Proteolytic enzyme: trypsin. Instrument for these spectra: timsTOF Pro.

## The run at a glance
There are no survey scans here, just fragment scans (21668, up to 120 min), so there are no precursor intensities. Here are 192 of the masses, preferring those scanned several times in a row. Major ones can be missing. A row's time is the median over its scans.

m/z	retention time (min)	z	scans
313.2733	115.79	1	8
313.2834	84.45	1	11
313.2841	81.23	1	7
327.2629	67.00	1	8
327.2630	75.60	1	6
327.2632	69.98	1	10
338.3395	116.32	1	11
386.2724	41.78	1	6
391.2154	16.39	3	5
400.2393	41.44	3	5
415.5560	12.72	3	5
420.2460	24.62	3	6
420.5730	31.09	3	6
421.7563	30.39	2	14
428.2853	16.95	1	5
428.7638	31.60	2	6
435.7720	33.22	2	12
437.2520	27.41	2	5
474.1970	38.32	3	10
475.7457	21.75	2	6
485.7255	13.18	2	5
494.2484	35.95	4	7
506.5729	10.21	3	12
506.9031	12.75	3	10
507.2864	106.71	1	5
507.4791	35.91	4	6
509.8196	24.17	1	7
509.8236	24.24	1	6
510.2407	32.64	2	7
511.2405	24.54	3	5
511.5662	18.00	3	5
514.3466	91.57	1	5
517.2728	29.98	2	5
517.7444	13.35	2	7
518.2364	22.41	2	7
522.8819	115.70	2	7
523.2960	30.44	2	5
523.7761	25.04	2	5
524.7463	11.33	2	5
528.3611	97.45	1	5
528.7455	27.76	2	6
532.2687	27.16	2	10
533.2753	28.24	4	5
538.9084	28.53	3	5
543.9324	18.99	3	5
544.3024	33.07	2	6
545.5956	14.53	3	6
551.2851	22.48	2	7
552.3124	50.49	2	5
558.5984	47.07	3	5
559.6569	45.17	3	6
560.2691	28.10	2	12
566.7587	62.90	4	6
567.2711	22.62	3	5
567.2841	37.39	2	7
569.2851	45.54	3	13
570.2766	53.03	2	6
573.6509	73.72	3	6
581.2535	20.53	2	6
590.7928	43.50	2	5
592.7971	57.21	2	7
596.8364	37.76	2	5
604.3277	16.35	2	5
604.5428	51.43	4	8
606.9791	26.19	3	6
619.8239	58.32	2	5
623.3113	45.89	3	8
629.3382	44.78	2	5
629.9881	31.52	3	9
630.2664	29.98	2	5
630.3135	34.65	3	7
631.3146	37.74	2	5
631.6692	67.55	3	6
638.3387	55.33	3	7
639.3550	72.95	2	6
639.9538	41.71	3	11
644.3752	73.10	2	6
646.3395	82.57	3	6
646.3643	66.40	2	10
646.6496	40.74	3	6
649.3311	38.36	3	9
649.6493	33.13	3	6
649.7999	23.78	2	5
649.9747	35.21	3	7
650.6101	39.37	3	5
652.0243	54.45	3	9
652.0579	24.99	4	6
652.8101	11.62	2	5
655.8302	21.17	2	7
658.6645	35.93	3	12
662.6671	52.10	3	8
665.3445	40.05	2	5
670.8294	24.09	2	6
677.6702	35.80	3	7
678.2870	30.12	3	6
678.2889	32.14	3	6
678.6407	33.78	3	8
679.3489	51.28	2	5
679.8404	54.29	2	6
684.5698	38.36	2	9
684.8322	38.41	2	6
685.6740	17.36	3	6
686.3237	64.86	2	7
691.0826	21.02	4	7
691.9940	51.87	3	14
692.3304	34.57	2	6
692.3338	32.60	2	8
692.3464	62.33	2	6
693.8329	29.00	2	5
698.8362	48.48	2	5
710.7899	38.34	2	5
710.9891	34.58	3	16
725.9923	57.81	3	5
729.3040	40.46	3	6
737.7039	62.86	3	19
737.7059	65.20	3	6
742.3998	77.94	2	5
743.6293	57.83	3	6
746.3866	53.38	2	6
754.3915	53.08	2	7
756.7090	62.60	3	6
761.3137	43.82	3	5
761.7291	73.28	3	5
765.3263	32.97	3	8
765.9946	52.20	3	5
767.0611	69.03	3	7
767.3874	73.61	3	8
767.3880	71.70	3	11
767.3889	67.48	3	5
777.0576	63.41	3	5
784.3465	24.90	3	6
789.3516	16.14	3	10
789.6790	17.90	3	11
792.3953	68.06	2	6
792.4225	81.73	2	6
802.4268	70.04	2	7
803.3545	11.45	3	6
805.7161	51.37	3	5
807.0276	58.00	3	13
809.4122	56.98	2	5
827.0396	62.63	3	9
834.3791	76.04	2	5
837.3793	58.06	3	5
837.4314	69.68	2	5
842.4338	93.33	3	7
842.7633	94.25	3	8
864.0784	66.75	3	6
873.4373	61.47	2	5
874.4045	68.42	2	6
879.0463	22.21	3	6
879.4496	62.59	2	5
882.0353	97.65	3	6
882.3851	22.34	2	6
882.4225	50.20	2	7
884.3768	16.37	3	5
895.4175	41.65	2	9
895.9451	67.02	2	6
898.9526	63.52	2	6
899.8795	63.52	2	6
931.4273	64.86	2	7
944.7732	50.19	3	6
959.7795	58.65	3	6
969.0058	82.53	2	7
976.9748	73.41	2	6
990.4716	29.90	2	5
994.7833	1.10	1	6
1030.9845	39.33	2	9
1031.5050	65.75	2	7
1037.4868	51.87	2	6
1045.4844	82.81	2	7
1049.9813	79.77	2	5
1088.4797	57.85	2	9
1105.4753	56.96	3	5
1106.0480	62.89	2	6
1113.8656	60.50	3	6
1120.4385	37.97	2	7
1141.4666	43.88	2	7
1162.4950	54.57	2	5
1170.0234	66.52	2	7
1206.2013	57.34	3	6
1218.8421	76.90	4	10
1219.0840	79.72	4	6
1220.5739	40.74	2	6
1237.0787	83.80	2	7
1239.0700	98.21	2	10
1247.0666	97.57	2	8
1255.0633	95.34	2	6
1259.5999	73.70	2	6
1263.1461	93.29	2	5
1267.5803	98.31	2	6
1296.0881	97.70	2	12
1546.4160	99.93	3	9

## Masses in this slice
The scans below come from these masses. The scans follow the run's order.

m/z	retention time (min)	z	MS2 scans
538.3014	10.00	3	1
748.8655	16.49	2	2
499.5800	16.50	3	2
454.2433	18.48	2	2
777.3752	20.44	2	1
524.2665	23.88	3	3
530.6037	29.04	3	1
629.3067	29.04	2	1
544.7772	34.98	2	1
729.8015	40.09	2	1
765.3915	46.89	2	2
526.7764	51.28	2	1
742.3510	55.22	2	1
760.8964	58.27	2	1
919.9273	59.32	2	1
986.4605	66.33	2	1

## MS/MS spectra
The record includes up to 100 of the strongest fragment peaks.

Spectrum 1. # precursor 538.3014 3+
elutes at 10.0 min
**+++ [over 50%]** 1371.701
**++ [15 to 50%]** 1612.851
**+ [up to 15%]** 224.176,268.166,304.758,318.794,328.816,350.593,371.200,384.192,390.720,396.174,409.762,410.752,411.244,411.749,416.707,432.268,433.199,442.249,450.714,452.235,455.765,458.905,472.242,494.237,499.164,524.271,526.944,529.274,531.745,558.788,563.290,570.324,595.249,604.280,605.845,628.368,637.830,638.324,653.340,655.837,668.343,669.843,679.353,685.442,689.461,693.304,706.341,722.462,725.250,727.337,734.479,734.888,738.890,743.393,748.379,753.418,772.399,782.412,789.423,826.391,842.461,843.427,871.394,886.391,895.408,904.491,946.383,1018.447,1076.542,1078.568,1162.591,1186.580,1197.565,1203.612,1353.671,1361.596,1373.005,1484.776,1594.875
Assigned peaks:
1371.701: y13+
1353.671: y13-H2O+
1203.612: y11+
843.427: y8-NH3+
1484.776: y14+
1186.580: y11-NH3+
637.830: y12++
558.788: y10++
772.399: y7-NH3+
753.418: b7+
529.274: y5-NH3+
224.176: b2-H2O+
472.242: y4-NH3+
842.461: y8-H2O+
789.423: y7+
Peptide call: KLPASQQASRGLSNR
Estimated probability: 0.99

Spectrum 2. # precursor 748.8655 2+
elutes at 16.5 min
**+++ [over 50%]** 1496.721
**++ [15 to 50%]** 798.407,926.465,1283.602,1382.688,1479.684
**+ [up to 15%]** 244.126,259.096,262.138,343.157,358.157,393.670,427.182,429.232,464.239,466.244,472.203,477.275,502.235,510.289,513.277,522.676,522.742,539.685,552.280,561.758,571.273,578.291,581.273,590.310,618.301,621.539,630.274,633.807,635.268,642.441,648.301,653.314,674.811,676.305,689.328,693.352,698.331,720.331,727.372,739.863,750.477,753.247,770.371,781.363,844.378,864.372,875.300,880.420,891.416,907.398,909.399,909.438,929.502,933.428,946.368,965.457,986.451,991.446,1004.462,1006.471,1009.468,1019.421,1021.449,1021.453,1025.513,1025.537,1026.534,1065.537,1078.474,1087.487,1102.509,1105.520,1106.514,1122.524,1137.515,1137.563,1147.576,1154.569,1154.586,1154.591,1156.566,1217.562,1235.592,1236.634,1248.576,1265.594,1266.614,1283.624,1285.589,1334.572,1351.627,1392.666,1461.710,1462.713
Assigned peaks:
1496.721: prec+
926.465: y8+
1382.688: y12+
798.407: y7+
727.372: y6+
472.203: b4+
590.310: y5+
1265.594: y11-H2O+
571.273: b5+
1025.537: y9+
739.863: prec-H2O++
1266.614: y11-NH3+
909.438: y8-NH3+
343.157: b3+
1283.624: y11+
770.371: b7+
358.157: VEE internal
513.277: y9++
1122.524: b10+
633.807: y11-NH3++
1004.462: b9-NH3+
618.301: b11++
1154.586: y10+
502.235: b9-H2O++
1021.453: b9+
262.138: y2+
1137.563: y10-NH3+
561.758: b10++
1235.592: b11+
244.126: y2-H2O+
Peptide call: NVEEVQAHNTIDK
Estimated probability: 0.99

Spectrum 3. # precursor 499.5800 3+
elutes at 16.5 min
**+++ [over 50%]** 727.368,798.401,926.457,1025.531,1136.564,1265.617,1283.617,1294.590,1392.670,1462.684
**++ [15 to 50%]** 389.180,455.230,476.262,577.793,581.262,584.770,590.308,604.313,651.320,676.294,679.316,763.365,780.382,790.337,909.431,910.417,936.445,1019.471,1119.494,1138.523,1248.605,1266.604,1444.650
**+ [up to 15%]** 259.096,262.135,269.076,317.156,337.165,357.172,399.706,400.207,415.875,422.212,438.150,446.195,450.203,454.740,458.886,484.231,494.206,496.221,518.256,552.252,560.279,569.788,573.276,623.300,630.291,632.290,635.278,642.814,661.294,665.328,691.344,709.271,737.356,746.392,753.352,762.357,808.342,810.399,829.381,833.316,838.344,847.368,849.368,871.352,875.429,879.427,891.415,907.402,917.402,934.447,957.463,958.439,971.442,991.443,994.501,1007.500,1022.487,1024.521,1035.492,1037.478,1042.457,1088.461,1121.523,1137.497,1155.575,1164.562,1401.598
Same neutral mass as scan 2, in a different charge state and at about the same time. Shared peaks include that scan's y2+, y5+, y6+, y7+, y8+, y9+ and y11+.
Assigned peaks:
1025.531: y9+
798.401: y7+
1283.617: y11+
727.368: y6+
926.457: y8+
1265.617: y11-H2O+
1136.564: y10-H2O+
1266.604: y11-NH3+
909.431: y8-NH3+
780.382: y7-H2O+
577.793: y10++
455.230: y8-NH3++
476.262: y4+
590.308: y5+
907.402: b8+
399.706: y7++
573.276: y5-NH3+
262.135: y2+
879.427: a8+
357.172: EVQ internal
1007.500: y9-H2O+
Peptide call: NVEEVQAHNTIDK
Estimated probability: 0.99

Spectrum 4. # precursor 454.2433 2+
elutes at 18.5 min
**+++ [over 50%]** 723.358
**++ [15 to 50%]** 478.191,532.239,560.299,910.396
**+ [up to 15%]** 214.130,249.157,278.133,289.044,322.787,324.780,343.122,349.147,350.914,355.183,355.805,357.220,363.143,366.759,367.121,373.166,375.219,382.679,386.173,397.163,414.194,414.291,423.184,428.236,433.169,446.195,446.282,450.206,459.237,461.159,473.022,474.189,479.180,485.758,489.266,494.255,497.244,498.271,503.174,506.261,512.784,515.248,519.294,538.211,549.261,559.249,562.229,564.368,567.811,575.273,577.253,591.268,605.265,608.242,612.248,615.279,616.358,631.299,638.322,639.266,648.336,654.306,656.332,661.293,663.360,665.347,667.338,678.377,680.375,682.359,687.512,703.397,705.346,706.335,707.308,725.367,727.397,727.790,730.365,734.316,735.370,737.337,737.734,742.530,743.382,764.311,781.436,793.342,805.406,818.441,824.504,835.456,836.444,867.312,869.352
Assigned peaks:
723.358: y6+
560.299: y5+
478.191: YANE internal
836.444: y7+
489.266: y4+
706.335: y6-NH3+
743.382: b7-H2O+
349.147: YAN internal
414.194: ANEV internal
357.220: y3-H2O+
818.441: y7-H2O+
515.248: b5-H2O+
705.346: y6-H2O+
375.219: y3+
Peptide call: ALYANEVK
Estimated probability: 0.98

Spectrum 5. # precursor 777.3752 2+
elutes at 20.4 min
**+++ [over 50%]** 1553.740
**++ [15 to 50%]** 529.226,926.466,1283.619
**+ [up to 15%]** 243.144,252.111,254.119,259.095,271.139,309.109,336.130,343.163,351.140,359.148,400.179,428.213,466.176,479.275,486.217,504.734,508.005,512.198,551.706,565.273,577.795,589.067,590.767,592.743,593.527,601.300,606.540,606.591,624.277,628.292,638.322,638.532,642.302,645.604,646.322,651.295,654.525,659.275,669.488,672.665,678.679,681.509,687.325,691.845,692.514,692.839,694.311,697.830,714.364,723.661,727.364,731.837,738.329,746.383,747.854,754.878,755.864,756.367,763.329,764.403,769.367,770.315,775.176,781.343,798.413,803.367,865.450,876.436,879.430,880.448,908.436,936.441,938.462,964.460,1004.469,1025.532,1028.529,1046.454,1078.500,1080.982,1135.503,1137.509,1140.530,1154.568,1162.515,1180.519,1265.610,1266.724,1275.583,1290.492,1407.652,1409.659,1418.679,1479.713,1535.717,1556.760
Against scan 3, the neutral mass is about 57.02 Da heavier. The peaks in common include that scan's y6+, y7+, y8+, y9+, y10++ and y11+.
Assigned peaks:
1283.619: y11+
529.226: b4+
926.466: y8+
798.413: y7+
1154.568: y10+
1025.532: y9+
1265.610: y11-H2O+
691.845: y12++
400.179: b3+
756.367: b6+
727.364: y6+
243.144: a2+
486.217: EEVQ internal
964.460: b8+
1078.500: b9+
577.795: y10++
628.292: b5+
428.213: EVQA internal
512.198: b4-NH3+
271.139: b2+
1162.515: b10-NH3+
1275.583: b11-NH3+
1407.652: b12+
738.329: b6-H2O+
Peptide call: (+57.02)-NVEEVQAHNTIDK
Estimated probability: 0.80
Could also be: anything else, probability 0.20

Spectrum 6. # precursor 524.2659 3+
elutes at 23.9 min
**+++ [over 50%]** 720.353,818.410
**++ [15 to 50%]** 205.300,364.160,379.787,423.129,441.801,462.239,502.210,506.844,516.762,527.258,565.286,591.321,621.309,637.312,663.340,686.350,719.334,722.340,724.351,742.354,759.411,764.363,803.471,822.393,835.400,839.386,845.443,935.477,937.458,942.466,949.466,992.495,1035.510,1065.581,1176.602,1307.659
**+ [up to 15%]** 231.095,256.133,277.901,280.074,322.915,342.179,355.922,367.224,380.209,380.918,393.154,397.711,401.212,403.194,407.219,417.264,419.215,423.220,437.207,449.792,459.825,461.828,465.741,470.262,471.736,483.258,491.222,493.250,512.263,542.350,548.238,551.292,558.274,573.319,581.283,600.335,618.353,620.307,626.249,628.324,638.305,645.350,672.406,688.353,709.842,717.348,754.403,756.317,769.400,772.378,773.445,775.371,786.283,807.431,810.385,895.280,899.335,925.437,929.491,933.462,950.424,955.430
Assigned peaks:
1035.510: b10+
637.312: y5+
992.495: y9+
835.400: b8+
764.363: b7+
686.350: y12++
565.286: y10++
935.477: y8+
807.431: y7+
573.319: y5-CH4SO+
620.307: y5-NH3+
Peptide call: AQLEHGQAVTELM(+15.99)K
Estimated probability: 0.99

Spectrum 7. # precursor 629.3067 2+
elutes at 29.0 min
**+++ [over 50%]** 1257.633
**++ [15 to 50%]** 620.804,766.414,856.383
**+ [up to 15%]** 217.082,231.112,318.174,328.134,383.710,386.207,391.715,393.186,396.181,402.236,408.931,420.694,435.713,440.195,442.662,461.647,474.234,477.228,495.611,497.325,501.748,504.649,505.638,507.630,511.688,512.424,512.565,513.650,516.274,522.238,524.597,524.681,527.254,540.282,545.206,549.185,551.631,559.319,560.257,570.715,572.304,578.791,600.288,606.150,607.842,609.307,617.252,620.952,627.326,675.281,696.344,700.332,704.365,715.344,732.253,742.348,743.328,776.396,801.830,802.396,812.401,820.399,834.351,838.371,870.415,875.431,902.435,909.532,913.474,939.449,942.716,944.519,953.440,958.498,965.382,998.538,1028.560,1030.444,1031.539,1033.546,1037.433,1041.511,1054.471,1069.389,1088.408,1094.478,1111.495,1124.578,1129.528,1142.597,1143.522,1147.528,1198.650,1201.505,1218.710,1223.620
Assigned peaks:
766.414: y7+
856.383: b7+
620.804: prec-NH3++
913.474: y8+
1124.578: y10-H2O+
1054.471: b9+
1142.597: y10+
516.274: y5+
402.236: y4+
953.440: b8+
217.082: b2+
1094.478: b10-NH3+
383.710: y7++
742.348: b6+
838.371: b7-H2O+
1111.495: b10+
477.228: b8++
Peptide call: DTQFHINPTGK
Estimated probability: 0.99

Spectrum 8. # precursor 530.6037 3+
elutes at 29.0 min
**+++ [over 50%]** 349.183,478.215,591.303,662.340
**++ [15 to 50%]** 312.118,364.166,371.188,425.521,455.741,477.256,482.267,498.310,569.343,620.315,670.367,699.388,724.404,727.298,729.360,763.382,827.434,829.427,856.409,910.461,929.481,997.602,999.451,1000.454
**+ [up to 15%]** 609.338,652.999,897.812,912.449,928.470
Assigned peaks:
662.340: y6+
591.303: y5+
349.183: y3+
827.434: b7+
569.343: b5+
910.461: b8-H2O+
455.741: b8-H2O++
763.382: y7+
498.310: b4+
928.470: b8+
Peptide call: LREVAEETALESSR
Estimated probability: 0.90

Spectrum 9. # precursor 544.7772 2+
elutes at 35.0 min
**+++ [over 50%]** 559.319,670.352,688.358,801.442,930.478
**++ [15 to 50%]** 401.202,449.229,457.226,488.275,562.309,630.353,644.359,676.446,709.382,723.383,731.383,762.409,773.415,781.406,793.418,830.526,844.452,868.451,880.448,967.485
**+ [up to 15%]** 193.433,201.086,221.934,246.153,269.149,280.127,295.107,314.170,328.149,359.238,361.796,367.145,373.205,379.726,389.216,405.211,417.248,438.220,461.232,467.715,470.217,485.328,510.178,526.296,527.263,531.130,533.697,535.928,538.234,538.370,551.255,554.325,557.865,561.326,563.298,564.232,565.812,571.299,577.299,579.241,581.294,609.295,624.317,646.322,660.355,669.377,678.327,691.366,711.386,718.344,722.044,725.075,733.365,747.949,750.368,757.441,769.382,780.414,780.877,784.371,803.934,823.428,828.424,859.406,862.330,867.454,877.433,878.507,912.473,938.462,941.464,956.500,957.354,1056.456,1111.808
Assigned peaks:
688.358: y6+
670.352: y6-H2O+
930.478: y8+
801.442: y7+
559.319: y5+
401.202: b4+
457.226: y8-NH3++
488.275: y4+
246.153: y2+
314.170: LEA internal
912.473: y8-H2O+
373.205: a4+
359.238: y3+
Peptide call: ASELEAELAR
Estimated probability: 0.99

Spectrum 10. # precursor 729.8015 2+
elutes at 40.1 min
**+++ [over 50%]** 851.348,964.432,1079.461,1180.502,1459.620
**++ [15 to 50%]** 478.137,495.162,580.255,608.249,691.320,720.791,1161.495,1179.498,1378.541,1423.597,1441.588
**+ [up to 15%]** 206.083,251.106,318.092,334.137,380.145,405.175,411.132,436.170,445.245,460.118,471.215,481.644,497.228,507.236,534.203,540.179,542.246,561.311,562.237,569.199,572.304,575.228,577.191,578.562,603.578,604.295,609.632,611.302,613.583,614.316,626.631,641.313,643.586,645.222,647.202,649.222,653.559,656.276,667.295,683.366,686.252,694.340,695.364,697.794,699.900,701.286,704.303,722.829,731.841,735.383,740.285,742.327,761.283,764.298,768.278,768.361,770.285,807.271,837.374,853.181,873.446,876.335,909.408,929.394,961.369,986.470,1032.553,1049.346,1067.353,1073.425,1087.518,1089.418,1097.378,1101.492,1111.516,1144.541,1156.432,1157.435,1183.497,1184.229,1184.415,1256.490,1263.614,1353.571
Assigned peaks: -
Peptide call: no confident match

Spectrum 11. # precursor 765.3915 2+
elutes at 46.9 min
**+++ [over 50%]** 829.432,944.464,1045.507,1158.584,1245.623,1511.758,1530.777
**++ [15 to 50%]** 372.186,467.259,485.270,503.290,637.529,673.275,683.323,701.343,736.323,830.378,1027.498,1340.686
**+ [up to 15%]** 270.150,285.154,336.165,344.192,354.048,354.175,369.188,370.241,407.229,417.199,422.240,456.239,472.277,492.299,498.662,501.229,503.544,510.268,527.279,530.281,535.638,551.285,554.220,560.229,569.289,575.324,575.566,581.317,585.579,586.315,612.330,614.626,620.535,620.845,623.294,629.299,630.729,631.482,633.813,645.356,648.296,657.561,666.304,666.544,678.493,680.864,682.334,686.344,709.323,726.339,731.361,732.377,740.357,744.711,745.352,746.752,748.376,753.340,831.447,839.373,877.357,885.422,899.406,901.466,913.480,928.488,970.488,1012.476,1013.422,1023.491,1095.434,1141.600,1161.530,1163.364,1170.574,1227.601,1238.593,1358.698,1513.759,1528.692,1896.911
Assigned peaks:
1045.507: y10+
829.432: y8+
944.464: y9+
1158.584: y11+
1245.623: y12+
701.343: b7+
1340.686: y13-H2O+
683.323: b7-H2O+
1027.498: b11+
467.259: b5-H2O+
485.270: b5+
372.186: b4+
1227.601: y12-H2O+
732.377: y7+
1358.698: y13+
344.192: a4+
354.175: b4-H2O+
569.289: b6-NH3+
285.154: b3+
885.422: b9+
586.315: b6+
645.356: y6+
Peptide call: GNLSLTDPSAANIEK
Estimated probability: 0.99

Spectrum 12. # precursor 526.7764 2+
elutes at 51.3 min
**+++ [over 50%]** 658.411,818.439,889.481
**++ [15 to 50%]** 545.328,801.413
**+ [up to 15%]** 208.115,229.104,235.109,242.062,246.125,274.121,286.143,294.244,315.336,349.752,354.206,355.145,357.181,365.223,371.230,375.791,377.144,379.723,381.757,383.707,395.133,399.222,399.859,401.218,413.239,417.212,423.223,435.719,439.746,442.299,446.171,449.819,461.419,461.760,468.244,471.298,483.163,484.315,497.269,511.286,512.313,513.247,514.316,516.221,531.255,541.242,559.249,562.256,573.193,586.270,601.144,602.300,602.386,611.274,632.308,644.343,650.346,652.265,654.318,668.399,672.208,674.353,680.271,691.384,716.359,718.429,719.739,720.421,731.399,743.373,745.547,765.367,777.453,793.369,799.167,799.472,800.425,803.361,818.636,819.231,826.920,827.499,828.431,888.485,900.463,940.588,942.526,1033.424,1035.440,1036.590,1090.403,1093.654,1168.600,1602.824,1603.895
Assigned peaks:
818.439: y7+
889.481: y8+
658.411: y6+
545.328: y5+
801.413: y7-NH3+
446.171: C(+57.02)IGD internal
246.125: C(+57.02)I-CO internal
680.271: b6+
800.425: y7-H2O+
235.109: b2+
395.133: b3+
274.121: C(+57.02)I internal
399.222: IGDI internal
793.369: b7+
401.218: y7-NH3++
Peptide call: YAC(+57.02)IGDIIK
Estimated probability: 0.99

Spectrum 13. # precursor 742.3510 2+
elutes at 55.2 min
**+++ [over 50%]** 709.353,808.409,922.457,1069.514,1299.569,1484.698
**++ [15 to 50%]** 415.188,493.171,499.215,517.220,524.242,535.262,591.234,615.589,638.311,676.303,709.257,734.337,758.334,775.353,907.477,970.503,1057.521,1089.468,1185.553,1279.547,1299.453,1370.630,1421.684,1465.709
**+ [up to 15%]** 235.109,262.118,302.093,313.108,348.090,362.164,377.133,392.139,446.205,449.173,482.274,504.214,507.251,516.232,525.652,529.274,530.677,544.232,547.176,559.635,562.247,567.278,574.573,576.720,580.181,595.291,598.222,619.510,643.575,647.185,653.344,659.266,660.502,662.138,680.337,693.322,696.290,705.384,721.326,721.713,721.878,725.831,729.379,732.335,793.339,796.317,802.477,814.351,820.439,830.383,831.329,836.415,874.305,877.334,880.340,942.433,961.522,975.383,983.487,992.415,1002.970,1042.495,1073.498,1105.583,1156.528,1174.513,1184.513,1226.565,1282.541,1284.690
Assigned peaks:
709.353: y6+
1069.514: y9+
808.409: y7+
922.457: y8+
1299.569: y11+
638.311: y5+
758.334: b7-NH3+
676.303: b6+
535.262: y9++
775.353: b7+
1370.630: y12+
415.188: b4+
1174.513: b11+
562.247: b5+
942.433: b9-H2O+
1156.528: b11-H2O+
1282.541: y11-NH3+
659.266: b6-NH3+
507.251: y4-NH3+
544.232: b5-H2O+
Peptide call: IADDFNVANDVYK
Estimated probability: 0.99

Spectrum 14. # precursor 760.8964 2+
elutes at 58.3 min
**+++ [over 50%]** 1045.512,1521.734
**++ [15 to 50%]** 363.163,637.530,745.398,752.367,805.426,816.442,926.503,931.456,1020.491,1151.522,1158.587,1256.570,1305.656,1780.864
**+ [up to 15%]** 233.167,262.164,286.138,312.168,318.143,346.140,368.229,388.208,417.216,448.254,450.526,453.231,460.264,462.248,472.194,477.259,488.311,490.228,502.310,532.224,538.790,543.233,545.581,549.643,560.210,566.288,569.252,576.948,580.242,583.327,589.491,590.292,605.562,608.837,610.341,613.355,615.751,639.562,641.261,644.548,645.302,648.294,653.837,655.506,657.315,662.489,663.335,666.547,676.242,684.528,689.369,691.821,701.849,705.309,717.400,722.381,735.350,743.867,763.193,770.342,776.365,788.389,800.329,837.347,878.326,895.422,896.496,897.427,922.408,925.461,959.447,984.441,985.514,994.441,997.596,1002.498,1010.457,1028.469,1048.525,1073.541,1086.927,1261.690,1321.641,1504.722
Assigned peaks:
1045.512: y9+
1305.656: y11+
816.442: y7+
931.456: y8+
1158.587: y10+
752.367: prec-NH3++
745.398: y6+
363.163: b3+
346.140: b3-NH3+
1028.469: y9-NH3+
490.228: FLND internal
502.310: y4+
776.365: b7+
613.355: y5-H2O+
590.292: b5+
705.309: b6+
Peptide call: SQFLNDANELEIK
Estimated probability: 0.90

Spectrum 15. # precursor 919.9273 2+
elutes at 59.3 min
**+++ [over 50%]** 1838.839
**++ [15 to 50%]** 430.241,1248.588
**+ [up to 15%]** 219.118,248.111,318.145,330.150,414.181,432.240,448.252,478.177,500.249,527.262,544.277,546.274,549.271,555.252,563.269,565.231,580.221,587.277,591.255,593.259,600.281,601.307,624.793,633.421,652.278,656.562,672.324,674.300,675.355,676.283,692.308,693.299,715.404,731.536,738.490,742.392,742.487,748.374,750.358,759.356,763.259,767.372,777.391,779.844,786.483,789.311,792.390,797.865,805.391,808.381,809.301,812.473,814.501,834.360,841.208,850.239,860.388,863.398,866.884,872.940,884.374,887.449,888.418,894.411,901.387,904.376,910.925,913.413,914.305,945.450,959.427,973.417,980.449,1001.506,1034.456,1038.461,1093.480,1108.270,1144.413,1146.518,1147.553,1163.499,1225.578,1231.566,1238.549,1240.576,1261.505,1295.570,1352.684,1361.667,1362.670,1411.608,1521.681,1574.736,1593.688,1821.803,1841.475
Assigned peaks:
1838.839: prec+
1248.588: y12+
430.241: y4+
1034.456: y10+
1147.553: y11+
1521.681: y14+
692.308: b6+
478.177: b4+
601.307: y6+
1574.736: y15-H2O+
805.391: b7+
318.145: b3+
748.374: y7+
1362.670: y13+ isotope
1361.667: y13+
1238.549: b11+
910.925: prec-H2O++
674.300: b6-H2O+
591.255: b5+
777.391: a7+
624.793: y12++
563.269: a5+
1295.570: b12+
544.277: y5+
219.118: a2+
1231.566: y12-NH3+
527.262: y5-NH3+
414.181: b4-CH4SO+
959.427: b9-H2O+
Peptide call: M(+15.99)VAC(+57.02)LTLDGNFGNPASR
Estimated probability: 0.99

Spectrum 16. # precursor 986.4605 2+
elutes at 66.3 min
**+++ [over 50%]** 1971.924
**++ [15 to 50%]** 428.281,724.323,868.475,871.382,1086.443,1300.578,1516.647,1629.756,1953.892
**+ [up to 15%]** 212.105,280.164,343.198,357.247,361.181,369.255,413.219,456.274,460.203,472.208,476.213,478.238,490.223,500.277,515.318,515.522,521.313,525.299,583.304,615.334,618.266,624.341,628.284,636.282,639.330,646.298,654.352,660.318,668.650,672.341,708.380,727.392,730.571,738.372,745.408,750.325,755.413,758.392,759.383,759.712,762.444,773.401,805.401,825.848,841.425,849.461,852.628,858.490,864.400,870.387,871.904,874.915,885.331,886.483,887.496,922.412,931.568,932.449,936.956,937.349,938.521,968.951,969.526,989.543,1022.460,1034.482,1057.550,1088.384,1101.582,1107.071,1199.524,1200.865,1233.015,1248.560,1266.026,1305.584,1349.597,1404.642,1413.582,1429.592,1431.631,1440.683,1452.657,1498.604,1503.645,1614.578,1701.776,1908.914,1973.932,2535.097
Assigned peaks:
1971.924: prec+
868.475: b9-H2O+
724.323: y6+
1086.443: y9+
1516.647: y13+
1300.578: y11+
428.281: a5+
1629.756: y14+
525.299: b6-H2O+
456.274: b5+
361.181: y3+
1199.524: y10+
654.352: b7-H2O+
343.198: b4+
773.401: b8+
969.526: b10-H2O+
750.325: y13-NH3++
490.223: y4+
1452.657: y13-CH4SO+
886.483: b9+
476.213: ITNM(+15.99) internal
871.904: y15++
858.490: a9+
745.408: a8+
1101.582: b11+
472.208: y4-H2O+
212.105: b3-H2O+
Peptide call: AASILSETITNM(+15.99)SFEDAR
Estimated probability: 0.99

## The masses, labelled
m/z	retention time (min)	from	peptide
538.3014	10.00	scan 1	KLPASQQASRGLSNR
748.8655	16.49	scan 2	NVEEVQAHNTIDK
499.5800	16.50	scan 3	NVEEVQAHNTIDK
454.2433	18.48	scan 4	ALYANEVK
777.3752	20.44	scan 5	(+57.02)-NVEEVQAHNTIDK (uncertain)
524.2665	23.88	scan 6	AQLEHGQAVTELM(+15.99)K
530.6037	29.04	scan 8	LREVAEETALESSR
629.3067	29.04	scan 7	DTQFHINPTGK
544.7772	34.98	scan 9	ASELEAELAR
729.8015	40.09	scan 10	unlabelled
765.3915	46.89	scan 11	GNLSLTDPSAANIEK
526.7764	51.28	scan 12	YAC(+57.02)IGDIIK
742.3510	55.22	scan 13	IADDFNVANDVYK
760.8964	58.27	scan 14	SQFLNDANELEIK
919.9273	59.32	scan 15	M(+15.99)VAC(+57.02)LTLDGNFGNPASR
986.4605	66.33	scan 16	AASILSETITNM(+15.99)SFEDAR